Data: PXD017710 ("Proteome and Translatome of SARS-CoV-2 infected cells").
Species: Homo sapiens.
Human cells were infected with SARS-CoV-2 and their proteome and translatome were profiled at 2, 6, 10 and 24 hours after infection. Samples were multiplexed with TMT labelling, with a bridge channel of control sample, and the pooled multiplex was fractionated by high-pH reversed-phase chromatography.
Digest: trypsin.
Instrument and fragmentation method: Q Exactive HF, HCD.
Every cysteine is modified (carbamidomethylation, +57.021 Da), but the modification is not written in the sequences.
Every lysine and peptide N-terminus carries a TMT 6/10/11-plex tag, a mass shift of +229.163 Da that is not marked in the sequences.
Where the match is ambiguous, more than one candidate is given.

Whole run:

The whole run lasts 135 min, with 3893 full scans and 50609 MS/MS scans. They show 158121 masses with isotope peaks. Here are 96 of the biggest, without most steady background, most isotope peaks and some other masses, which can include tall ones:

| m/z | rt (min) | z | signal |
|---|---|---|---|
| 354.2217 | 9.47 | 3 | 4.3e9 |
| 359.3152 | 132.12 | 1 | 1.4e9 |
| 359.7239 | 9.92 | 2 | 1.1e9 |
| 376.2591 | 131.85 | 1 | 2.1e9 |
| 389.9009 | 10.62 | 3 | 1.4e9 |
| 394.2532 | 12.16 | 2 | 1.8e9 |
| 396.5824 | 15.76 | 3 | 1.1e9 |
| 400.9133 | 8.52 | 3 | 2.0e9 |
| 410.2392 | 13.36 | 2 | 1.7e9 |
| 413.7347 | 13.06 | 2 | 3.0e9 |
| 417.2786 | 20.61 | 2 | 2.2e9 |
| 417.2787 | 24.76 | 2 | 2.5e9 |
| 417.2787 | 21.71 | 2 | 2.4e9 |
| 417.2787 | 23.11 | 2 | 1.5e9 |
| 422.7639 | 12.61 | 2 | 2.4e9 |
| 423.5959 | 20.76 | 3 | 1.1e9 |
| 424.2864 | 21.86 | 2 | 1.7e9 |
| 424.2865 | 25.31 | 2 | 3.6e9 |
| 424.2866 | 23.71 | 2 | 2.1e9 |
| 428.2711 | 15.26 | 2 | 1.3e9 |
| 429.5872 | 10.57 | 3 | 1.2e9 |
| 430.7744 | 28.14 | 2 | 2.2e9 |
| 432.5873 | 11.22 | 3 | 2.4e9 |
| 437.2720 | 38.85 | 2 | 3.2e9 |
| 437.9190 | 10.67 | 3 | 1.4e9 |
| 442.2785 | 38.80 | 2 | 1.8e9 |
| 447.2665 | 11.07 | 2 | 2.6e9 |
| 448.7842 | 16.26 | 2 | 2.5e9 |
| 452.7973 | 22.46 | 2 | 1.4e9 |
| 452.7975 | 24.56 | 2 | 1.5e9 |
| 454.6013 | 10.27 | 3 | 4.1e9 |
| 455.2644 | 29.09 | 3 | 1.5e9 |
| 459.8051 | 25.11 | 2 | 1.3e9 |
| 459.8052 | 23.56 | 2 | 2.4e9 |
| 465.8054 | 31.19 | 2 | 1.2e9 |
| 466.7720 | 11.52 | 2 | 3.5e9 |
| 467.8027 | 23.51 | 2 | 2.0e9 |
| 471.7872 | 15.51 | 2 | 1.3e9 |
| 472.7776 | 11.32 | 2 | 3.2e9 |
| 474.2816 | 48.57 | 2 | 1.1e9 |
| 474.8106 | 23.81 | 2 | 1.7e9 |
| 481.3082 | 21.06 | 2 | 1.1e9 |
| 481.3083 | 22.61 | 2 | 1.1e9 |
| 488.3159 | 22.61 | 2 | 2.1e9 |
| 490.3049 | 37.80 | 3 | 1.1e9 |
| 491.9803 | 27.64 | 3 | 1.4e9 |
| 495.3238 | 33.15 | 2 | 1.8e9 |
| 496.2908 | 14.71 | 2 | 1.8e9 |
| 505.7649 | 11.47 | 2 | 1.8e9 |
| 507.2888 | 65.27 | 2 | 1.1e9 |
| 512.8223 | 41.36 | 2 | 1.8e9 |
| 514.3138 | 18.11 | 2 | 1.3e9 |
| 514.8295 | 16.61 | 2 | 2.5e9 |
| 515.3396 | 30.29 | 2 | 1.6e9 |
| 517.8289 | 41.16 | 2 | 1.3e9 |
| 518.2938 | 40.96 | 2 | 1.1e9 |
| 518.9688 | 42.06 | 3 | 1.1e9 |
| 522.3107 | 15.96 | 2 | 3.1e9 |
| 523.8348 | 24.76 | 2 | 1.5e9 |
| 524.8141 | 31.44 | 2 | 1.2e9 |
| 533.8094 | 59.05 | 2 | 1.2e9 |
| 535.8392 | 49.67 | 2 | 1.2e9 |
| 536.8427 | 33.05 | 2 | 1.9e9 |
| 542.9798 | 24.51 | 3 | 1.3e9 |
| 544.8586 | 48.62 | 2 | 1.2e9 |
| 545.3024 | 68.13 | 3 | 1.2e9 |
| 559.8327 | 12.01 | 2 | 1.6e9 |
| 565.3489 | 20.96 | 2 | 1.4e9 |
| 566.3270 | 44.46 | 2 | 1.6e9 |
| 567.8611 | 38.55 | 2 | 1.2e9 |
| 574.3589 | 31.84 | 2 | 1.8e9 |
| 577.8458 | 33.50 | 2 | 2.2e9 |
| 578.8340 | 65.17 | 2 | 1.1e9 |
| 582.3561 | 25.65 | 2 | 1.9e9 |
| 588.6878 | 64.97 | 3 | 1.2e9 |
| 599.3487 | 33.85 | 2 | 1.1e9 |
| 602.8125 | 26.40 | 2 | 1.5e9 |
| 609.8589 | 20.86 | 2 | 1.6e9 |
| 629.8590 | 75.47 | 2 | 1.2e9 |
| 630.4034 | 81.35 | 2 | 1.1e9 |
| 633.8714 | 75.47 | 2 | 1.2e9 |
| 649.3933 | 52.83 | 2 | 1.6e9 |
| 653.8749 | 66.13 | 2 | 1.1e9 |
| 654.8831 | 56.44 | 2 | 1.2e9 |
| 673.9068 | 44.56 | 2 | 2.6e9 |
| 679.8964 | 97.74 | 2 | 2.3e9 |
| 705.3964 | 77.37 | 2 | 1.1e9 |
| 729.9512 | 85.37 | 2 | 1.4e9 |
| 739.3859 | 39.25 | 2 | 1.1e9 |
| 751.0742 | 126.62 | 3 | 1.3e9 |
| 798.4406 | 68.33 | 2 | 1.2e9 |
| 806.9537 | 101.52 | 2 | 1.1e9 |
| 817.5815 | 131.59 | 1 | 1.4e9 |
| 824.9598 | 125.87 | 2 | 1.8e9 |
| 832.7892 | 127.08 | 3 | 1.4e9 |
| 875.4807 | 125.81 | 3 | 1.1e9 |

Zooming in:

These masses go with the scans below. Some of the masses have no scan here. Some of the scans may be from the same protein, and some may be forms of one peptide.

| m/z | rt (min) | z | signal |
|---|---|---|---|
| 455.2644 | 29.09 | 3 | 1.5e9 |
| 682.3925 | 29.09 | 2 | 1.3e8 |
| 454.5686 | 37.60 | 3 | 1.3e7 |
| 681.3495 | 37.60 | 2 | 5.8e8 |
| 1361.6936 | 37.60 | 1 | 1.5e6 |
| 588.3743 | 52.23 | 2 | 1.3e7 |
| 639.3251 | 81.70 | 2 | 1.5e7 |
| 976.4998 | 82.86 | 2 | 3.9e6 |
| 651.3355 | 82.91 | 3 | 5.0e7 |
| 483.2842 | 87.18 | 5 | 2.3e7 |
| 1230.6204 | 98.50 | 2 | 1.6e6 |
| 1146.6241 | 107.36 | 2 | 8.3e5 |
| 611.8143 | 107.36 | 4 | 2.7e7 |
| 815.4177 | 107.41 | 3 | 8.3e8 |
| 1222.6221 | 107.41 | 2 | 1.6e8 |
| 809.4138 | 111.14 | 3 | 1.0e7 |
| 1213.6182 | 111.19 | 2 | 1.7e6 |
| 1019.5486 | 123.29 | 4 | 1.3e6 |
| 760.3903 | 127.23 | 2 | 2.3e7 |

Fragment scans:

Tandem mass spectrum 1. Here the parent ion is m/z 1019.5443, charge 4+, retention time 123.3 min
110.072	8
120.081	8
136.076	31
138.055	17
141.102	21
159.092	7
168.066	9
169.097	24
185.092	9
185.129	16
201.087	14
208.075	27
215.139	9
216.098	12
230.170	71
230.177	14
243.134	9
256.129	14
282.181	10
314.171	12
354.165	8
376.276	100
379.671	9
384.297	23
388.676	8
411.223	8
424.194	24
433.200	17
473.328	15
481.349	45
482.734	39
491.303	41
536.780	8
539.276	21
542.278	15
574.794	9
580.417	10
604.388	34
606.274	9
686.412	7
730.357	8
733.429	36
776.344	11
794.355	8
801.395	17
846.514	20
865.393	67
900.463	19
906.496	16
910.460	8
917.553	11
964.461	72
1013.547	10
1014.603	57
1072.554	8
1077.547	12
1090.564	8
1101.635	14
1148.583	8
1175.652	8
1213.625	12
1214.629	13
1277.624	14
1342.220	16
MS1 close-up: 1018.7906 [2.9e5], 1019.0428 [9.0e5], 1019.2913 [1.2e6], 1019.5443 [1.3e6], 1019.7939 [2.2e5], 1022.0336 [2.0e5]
Best hit: NM[Oxidation]DTSAVLAEIPAGPGREPVQTLYSQSPALELDK selected as M+3 (0.90)
From: Nuclear receptor-binding protein (NRBP1, Q9UHY1)
Assigned peaks: 376.276: y1; 491.303: y2; 604.388: y3; 733.429: y4; 846.514: y5; 917.553: y6; 1014.603: y7; 1101.635: y8; 606.274: b3; 794.355: b5; 865.393: b6; 964.461: b7; 1077.547: b8; 1148.583: b9; 1277.624: b10; 542.278: b3-64; 730.357: b5-64; 776.344: b5-18; 801.395: b6-64; 900.463: b7-64; 1013.547: b8-64; 1213.625: b10-64; 141.102: PA-28 internal; 169.097: PA internal; 185.092: SP internal; 185.129: LA internal; 201.087: AE internal; 215.139: TL internal; 216.098: SQ internal; 243.134: EI internal; 256.129: SPA internal; 282.181: IPA internal; 314.171: LAE internal; 411.223: AEIP internal; 136.076: Imm-Y; 230.170: whole tag; 1214.629: b10-64 13C

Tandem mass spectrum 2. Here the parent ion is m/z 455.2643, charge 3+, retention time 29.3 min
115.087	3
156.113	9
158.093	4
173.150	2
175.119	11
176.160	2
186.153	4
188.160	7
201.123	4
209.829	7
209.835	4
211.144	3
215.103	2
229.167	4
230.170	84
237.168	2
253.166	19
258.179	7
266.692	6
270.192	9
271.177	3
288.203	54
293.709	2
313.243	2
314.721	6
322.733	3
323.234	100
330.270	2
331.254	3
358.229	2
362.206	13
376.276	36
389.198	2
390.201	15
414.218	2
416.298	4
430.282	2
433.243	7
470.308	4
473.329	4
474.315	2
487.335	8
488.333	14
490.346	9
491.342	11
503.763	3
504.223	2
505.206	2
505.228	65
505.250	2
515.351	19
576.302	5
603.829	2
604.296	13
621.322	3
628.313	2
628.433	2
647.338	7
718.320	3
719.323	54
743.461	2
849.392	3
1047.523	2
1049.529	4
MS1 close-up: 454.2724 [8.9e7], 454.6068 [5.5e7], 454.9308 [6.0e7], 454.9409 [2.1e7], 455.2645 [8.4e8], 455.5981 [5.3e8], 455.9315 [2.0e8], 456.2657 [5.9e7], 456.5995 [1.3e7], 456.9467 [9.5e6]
Best hit: CDVDIRK (0.99)
From: Actin, cytoplasmic 2 (ACTG1, P63261) (or a close relative)
Assigned peaks: 376.276: y1; 266.692: y2(2+); 323.234: y3(2+); 430.282: y5(2+); 390.201: b1; 505.228: b2; 604.296: b3; 719.323: b4; 515.351: y2-17; 258.179: y2-17(2+); 628.433: y3-17; 314.721: y3-17(2+); 743.461: y4-17; 362.206: a1; 576.302: a3; 215.103: DV internal; 270.192: IR internal; 230.170: whole tag

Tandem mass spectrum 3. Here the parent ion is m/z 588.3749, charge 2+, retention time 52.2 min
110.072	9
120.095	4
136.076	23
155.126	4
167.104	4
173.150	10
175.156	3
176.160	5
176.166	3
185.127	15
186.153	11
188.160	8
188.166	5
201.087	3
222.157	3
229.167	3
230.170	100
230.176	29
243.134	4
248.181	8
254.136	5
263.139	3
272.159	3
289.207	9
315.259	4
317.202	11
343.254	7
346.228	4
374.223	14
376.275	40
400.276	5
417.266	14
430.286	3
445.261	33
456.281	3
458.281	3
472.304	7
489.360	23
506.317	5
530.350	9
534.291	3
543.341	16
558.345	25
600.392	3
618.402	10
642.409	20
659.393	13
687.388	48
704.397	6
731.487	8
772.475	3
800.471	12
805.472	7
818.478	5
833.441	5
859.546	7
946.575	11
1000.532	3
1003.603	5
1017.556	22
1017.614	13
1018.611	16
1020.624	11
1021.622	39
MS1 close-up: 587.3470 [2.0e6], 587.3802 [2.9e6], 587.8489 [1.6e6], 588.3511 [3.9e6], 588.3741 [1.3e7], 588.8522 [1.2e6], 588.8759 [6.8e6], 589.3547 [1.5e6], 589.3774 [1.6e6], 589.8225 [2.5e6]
Best hit: SGAIEIK (0.60); else SGAIIEK (0.15); else none of these (0.25)
Two adjacent residues could be the other way round.
Assigned peaks under the best match: 376.275: y1; 489.360: y2; 618.402: y3; 731.487: y4; 859.546: y6; 317.202: b1; 374.223: b2; 445.261: b3; 558.345: b4; 687.388: b5; 800.471: b6; 600.392: y3-18; 289.207: a1; 346.228: a2; 417.266: a3; 530.350: a4; 659.393: a5; 772.475: a6; 230.170: whole tag

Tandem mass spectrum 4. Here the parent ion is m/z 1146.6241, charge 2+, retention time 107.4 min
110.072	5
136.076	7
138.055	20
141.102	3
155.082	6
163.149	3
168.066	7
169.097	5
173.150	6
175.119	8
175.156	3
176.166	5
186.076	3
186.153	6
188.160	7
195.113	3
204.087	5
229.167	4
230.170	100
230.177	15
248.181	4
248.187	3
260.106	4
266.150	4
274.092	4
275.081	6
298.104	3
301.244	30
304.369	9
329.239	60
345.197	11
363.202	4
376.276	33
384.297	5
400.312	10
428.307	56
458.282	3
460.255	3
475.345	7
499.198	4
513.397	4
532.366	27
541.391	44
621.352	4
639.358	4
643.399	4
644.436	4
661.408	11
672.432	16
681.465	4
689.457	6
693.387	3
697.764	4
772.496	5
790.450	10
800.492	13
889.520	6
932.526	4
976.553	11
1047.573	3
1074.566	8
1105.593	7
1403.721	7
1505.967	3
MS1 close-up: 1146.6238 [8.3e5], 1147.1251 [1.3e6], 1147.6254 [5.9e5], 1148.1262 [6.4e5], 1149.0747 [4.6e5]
Best hit: VVLMQCNIESVEEGVK (0.99)
From: Nuclear receptor-binding protein (NRBP1, Q9UHY1)
Assigned peaks: 376.276: y1; 475.345: y2; 532.366: y3; 661.408: y4; 790.450: y5; 889.520: y6; 976.553: y7; 1105.593: y8; 329.239: b1; 428.307: b2; 541.391: b3; 672.432: b4; 800.492: b5; 1074.566: b7; 1403.721: b10; 643.399: y4-18; 301.244: a1; 400.312: a2; 513.397: a3; 644.436: a4; 772.496: a5; 260.106: MQ internal; 275.081: CN internal; 230.170: whole tag

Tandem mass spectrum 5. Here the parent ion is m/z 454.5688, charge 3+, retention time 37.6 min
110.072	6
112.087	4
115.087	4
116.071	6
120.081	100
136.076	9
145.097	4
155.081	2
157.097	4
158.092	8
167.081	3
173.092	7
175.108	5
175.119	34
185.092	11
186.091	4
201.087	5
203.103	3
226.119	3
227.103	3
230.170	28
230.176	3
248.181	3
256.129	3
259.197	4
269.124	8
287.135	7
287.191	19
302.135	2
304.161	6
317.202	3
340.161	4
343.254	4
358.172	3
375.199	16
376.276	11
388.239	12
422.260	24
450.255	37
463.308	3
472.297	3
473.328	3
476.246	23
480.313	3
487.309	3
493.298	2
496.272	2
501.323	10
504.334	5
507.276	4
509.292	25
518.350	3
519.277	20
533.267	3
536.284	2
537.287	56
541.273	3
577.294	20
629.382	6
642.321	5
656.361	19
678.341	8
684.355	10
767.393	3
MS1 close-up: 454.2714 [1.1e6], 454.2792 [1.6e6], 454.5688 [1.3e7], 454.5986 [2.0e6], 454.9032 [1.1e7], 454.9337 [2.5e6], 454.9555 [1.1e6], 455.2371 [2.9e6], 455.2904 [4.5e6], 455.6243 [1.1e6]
Best hit: GYSFTTTAER (0.99)
From: Actin, cytoplasmic 2 (ACTG1, P63261) (or a close relative)
Assigned peaks: 175.119: y1; 304.161: y2; 375.199: y3; 476.246: y4; 577.294: y5; 678.341: y6; 287.191: b1; 450.255: b2; 537.287: b3; 684.355: b4; 158.092: y1-17; 287.135: y2-17; 358.172: y3-17; 519.277: b3-18; 767.393: b5-18; 259.197: a1; 422.260: a2; 509.292: a3; 656.361: a4; 145.097: TA-28 internal; 155.081: TA-18 internal; 173.092: TA internal; 175.108: TT-28 internal; 185.092: TT-18 internal; 201.087: AE internal; 203.103: TT internal; 302.135: TAE internal; 112.087: Imm-R-17; 120.081: Imm-F; 136.076: Imm-Y; 230.170: whole tag

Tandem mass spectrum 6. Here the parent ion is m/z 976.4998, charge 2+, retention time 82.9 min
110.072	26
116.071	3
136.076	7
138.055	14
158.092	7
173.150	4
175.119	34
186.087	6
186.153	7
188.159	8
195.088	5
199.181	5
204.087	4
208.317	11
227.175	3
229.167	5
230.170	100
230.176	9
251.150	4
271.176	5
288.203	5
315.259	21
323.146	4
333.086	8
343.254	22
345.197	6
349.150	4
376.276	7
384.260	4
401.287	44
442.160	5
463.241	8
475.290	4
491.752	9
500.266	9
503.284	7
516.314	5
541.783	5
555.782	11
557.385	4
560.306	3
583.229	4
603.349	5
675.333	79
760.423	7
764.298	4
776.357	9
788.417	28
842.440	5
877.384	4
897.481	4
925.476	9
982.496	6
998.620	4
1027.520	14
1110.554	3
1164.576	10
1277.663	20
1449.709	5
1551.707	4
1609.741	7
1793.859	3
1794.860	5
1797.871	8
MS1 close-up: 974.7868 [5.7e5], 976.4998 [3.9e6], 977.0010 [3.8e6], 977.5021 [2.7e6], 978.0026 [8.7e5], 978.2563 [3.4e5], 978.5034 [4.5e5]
Best hit: ICGDIHGQYYDLLR (0.99)
From: Serine/threonine-protein phosphatase PP1-gamma catalytic subunit (PPP1CC, P36873) (or a close relative)
Assigned peaks: 175.119: y1; 288.203: y2; 401.287: y3; 516.314: y4; 842.440: y6; 1027.520: y8; 1164.576: y9; 1277.663: y10; 1449.709: y12; 1609.741: y13; 343.254: b1; 503.284: b2; 560.306: b3; 675.333: b4; 788.417: b5; 925.476: b6; 982.496: b7; 491.752: b7(2+); 1110.554: b8; 555.782: b8(2+); 1551.707: b11; 776.357: b11(2+); 158.092: y1-17; 271.176: y2-17; 384.260: y3-17; 315.259: a1; 475.290: a2; 760.423: a5; 897.481: a6; 186.087: GQ internal; 195.088: HG internal; 199.181: LL-28 internal; 227.175: LL internal; 251.150: IH internal; 323.146: HGQ internal; 333.086: CGD internal; 349.150: GQY internal; 442.160: YYD internal; 110.072: Imm-H; 136.076: Imm-Y; 230.170: whole tag

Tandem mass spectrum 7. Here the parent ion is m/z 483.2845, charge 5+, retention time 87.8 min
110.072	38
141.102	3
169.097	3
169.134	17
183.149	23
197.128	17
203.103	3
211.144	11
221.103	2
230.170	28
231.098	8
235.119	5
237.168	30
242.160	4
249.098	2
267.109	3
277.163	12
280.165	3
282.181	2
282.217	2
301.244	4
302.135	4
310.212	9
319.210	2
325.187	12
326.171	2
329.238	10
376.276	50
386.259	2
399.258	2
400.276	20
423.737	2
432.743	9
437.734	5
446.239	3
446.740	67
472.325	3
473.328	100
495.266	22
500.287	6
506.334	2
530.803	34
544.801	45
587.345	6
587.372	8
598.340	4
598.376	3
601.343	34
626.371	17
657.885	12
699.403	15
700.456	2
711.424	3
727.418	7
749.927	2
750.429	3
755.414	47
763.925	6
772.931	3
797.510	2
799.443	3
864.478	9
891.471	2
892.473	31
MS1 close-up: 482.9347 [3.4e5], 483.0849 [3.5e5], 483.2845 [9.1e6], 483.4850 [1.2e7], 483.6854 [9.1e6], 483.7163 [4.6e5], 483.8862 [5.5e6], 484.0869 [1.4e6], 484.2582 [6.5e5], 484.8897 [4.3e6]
Best hit: VAPEEHPVLLTEAPLNPK (0.99)
From: Actin, cytoplasmic 2 (ACTG1, P63261) (or a close relative)
Assigned peaks: 376.276: y1; 473.328: y2; 237.168: y2(2+); 587.372: y3; 700.456: y4; 797.510: y5; 399.258: y5(2+); 329.238: b1; 400.276: b2; 626.371: b4; 755.414: b5; 892.473: b6; 446.740: b6(2+); 495.266: b7(2+); 544.801: b8(2+); 601.343: b9(2+); 657.885: b10(2+); 772.931: b12(2+); 437.734: b6-18(2+); 699.403: b11-18(2+); 763.925: b12-18(2+); 799.443: b13-18(2+); 301.244: a1; 598.376: a4; 727.418: a5; 864.478: a6; 141.102: AP-28 internal; 169.097: AP internal; 169.134: PV-28 internal; 183.149: PL-28 internal; 197.128: PV internal; 203.103: TE-28 internal; 211.144: PL internal; 231.098: TE internal; 235.119: HP internal; 249.098: EH-18 internal; 267.109: EH internal; 282.181: APL internal; 302.135: TEA internal; 310.212: PVL internal; 325.187: PLN internal; 110.072: Imm-H; 230.170: whole tag

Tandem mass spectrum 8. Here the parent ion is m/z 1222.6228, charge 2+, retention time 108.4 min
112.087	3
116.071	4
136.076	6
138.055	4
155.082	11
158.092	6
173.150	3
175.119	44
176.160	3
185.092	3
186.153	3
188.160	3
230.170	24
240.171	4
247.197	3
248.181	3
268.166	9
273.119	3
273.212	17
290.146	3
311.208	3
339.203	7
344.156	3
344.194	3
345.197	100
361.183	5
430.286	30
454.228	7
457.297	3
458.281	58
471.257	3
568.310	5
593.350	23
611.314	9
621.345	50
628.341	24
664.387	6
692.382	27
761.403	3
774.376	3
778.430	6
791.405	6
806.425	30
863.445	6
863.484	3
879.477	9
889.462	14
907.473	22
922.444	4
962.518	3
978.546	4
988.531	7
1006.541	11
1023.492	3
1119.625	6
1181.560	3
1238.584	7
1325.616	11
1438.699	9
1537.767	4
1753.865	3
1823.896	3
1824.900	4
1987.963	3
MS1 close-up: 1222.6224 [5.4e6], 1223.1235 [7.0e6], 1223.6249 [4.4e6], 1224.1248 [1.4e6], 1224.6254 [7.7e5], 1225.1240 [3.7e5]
Best hit: DLYANTVLSGGTTMYPGIADR (0.99)
From: Actin, cytoplasmic 2 (ACTG1, P63261) (or a close relative)
Assigned peaks: 175.119: y1; 290.146: y2; 361.183: y3; 628.341: y6; 791.405: y7; 922.444: y8; 1023.492: y9; 1181.560: y11; 1238.584: y12; 1325.616: y13; 1438.699: y14; 1537.767: y15; 1823.896: y18; 345.197: b1; 458.281: b2; 621.345: b3; 692.382: b4; 806.425: b5; 907.473: b6; 1006.541: b7; 1119.625: b8; 158.092: y1-17; 273.119: y2-17; 344.156: y3-17; 611.314: y6-17; 774.376: y7-17; 889.462: b6-18; 988.531: b7-18; 430.286: a2; 593.350: a3; 664.387: a4; 778.430: a5; 879.477: a6; 978.546: a7; 155.082: PG internal; 268.166: PGI internal; 339.203: PGIA internal; 454.228: PGIAD internal; 112.087: Imm-R-17; 136.076: Imm-Y; 230.170: whole tag; 1824.900: y18 13C

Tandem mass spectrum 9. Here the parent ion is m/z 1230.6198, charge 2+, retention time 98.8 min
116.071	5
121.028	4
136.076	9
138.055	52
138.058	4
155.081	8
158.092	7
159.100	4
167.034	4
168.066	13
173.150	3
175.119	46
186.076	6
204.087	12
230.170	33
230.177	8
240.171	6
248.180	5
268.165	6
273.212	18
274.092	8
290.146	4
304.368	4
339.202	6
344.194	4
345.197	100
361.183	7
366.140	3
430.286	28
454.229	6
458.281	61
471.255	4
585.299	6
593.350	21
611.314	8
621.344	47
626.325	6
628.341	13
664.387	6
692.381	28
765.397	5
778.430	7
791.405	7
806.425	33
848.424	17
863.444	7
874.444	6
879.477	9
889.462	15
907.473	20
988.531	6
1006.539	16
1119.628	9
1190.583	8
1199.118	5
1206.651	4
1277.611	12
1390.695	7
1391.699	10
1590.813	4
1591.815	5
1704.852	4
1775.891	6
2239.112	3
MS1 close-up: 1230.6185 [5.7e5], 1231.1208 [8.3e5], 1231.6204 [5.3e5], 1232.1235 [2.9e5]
Compared with scan 8, the neutral mass is about 15.99 Da heavier. Shared peaks include that scan's b6, b7, b8, y1, y2, y3, y6 and y7.
Best hit: DLYANTVLSGGTTM[Oxidation]YPGIADR (0.99)
From: Actin, cytoplasmic 2 (ACTG1, P63261) (or a close relative)
Assigned peaks: 175.119: y1; 290.146: y2; 361.183: y3; 628.341: y6; 791.405: y7; 345.197: b1; 458.281: b2; 621.344: b3; 692.381: b4; 806.425: b5; 907.473: b6; 1006.539: b7; 1119.628: b8; 1206.651: b9; 158.092: y1-17; 611.314: y6-17; 874.444: y8-64; 1190.583: y12-64; 1277.611: y13-64; 1390.695: y14-64; 1590.813: y16-64; 1704.852: y17-64; 1775.891: y18-64; 889.462: b6-18; 988.531: b7-18; 430.286: a2; 593.350: a3; 664.387: a4; 778.430: a5; 879.477: a6; 155.081: PG internal; 268.165: PGI internal; 339.202: PGIA internal; 454.229: PGIAD internal; 136.076: Imm-Y; 230.170: whole tag; 1391.699: y14-64 13C; 1591.815: y16-64 13C

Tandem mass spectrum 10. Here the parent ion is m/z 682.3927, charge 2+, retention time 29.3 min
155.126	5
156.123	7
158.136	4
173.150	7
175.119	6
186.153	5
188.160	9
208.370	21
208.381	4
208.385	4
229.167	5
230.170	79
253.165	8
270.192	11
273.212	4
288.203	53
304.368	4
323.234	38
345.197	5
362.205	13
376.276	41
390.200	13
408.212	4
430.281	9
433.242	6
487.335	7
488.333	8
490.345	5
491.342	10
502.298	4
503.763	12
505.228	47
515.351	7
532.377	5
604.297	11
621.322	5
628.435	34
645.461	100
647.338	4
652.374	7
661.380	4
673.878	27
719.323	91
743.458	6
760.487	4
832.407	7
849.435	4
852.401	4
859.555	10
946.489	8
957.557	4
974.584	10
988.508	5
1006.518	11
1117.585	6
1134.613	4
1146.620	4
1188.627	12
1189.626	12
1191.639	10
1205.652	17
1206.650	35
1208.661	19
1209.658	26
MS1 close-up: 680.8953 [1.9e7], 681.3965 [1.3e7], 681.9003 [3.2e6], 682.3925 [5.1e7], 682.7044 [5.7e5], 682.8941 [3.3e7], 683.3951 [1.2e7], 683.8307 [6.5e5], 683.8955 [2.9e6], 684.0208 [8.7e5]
The same neutral mass as scan 2, at another charge and at about the same time. Shared peaks include that scan's b1, b2, b3, b4, y1 and y5(2+).
Best hit: CDVDIRK (0.99)
From: Actin, cytoplasmic 2 (ACTG1, P63261) (or a close relative)
Assigned peaks: 376.276: y1; 532.377: y2; 645.461: y3; 760.487: y4; 859.555: y5; 430.281: y5(2+); 974.584: y6; 390.200: b1; 505.228: b2; 604.297: b3; 719.323: b4; 832.407: b5; 988.508: b6; 515.351: y2-17; 628.435: y3-17; 743.458: y4-17; 957.557: y6-17; 362.205: a1; 673.878: p-17(2+); 270.192: IR internal; 230.170: whole tag

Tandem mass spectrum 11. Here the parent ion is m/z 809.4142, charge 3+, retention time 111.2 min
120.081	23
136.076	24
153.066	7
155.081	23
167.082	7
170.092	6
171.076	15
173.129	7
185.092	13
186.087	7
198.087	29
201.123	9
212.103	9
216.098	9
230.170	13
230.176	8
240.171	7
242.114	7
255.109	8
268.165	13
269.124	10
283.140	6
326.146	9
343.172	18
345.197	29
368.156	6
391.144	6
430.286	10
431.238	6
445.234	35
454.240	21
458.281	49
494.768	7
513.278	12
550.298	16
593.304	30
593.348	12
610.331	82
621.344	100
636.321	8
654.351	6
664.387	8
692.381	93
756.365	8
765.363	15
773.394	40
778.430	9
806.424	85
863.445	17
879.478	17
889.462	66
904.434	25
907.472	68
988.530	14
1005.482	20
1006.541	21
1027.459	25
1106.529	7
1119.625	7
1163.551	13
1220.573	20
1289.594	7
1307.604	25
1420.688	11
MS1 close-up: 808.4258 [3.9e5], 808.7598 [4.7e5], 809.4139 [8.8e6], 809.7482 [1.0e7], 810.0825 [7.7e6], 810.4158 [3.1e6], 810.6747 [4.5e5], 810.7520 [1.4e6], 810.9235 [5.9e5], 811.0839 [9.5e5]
Against scan 8, this peptide measures about 18.01 Da lighter. Shared peaks include that scan's b1, b2, b3, b4, b5, b6, b7 and b8. Shifted by that mass: scan 8's y3 to 343.172, y6 to 610.331, y7 to 773.394, y8 to 904.434, y9 to 1005.482.
Best hit: DLYANTVLSGGTTMYPGIAD[Dehydrated]R (0.85); else none of these (0.15)
From: Actin, cytoplasmic 2 (ACTG1, P63261) (or a close relative)
Assigned peaks: 343.172: y3; 513.278: y5; 610.331: y6; 773.394: y7; 904.434: y8; 1005.482: y9; 1106.529: y10; 1163.551: y11; 1220.573: y12; 1307.604: y13; 1420.688: y14; 345.197: b1; 458.281: b2; 621.344: b3; 692.381: b4; 806.424: b5; 907.472: b6; 1006.541: b7; 1119.625: b8; 255.109: y2-17; 326.146: y3-17; 593.304: y6-17; 756.365: y7-17; 1289.594: y13-18; 889.462: b6-18; 988.530: b7-18; 430.286: a2; 593.348: a3; 664.387: a4; 778.430: a5; 879.478: a6; 155.081: PG internal; 173.129: TV-28 internal; 186.087: AN internal; 198.087: NT-18 internal; 201.123: TV internal; 216.098: NT internal; 268.165: PGI internal; 136.076: Imm-Y; 230.170: whole tag

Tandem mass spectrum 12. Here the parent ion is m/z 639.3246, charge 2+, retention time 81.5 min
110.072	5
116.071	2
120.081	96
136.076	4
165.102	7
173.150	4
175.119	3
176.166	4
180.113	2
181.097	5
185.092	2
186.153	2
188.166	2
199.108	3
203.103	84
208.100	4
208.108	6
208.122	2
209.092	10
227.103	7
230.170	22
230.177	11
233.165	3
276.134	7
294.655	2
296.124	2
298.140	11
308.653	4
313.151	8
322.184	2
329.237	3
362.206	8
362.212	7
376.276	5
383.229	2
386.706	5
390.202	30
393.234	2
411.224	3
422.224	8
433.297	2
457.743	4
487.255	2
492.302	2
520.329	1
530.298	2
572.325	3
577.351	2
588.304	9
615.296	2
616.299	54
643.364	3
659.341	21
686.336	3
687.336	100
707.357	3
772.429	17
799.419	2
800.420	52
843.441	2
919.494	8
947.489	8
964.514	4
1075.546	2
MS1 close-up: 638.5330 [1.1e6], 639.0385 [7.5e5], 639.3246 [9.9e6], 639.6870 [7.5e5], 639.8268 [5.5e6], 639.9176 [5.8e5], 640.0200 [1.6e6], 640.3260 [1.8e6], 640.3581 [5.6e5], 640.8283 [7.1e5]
Best hit: CPEALFQPS (0.75); else CPEAIFQPS (0.25)
The I/L forms fit the peaks equally well.
From: Actin, cytoplasmic 2 (ACTG1, P63261) (or a close relative)
Assigned peaks under the best match: 203.103: y2; 390.202: b1; 487.255: b2; 616.299: b3; 687.336: b4; 800.420: b5; 947.489: b6; 1075.546: b7; 185.092: y2-18; 313.151: y3-18; 362.206: a1; 588.304: a3; 659.341: a4; 772.429: a5; 919.494: a6; 199.108: PE-28 internal; 209.092: PE-18 internal; 227.103: PE internal; 276.134: FQ internal; 298.140: PEA internal; 411.224: PEAL internal; 120.081: Imm-F; 230.170: whole tag

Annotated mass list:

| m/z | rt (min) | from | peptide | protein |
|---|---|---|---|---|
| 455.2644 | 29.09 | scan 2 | CDVDIRK | ACTG1 (or a close relative) |
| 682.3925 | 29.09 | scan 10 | CDVDIRK | ACTG1 (or a close relative) |
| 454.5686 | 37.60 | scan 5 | GYSFTTTAER | ACTG1 (or a close relative) |
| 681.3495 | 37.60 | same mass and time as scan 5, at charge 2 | GYSFTTTAER | ACTG1 (or a close relative) |
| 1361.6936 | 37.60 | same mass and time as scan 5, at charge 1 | GYSFTTTAER | ACTG1 (or a close relative) |
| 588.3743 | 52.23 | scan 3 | SGAIEIK (uncertain) | - |
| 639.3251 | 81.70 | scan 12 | CPEALFQPS (I or L uncertain) | ACTG1 (or a close relative) |
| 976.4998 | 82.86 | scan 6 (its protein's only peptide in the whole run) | ICGDIHGQYYDLLR | PPP1CC (or a close relative) (rests on one peptide) |
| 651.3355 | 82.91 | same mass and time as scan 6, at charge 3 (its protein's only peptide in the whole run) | ICGDIHGQYYDLLR | PPP1CC (or a close relative) (rests on one peptide) |
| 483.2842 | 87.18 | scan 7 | VAPEEHPVLLTEAPLNPK | ACTG1 (or a close relative) |
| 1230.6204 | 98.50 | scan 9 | DLYANTVLSGGTTM[Oxidation]YPGIADR | ACTG1 (or a close relative) |
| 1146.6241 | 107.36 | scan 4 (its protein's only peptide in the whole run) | VVLMQCNIESVEEGVK | NRBP1 (rests on one peptide) |
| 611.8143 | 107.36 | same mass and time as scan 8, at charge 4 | DLYANTVLSGGTTMYPGIADR | ACTG1 (or a close relative) |
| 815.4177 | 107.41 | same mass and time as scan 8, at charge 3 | DLYANTVLSGGTTMYPGIADR | ACTG1 (or a close relative) |
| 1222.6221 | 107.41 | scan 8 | DLYANTVLSGGTTMYPGIADR | ACTG1 (or a close relative) |
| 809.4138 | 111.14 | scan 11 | DLYANTVLSGGTTMYPGIAD[Dehydrated]R | ACTG1 (or a close relative) |
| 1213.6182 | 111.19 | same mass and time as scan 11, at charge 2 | DLYANTVLSGGTTMYPGIAD[Dehydrated]R | ACTG1 (or a close relative) |
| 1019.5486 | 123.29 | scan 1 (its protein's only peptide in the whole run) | NM[Oxidation]DTSAVLAEIPAGPGREPVQTLYSQSPALELDK selected as M+3 | NRBP1 (rests on one peptide) |
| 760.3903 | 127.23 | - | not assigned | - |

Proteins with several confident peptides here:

- Scans 1 and 4: 2 peptides of Nuclear receptor-binding protein (NRBP1, Q9UHY1). These scans cover residues 359-392 and 444-459 of its 535 residues.
- Scans 2, 5, 7, 8, 9, 10, 11 and 12: 5 peptides of Actin, cytoplasmic 2 (ACTG1, P63261). These scans cover residues 96-113, 197-206, 257-265 and 285-312 of its 375 residues. Each could also come from a close relative.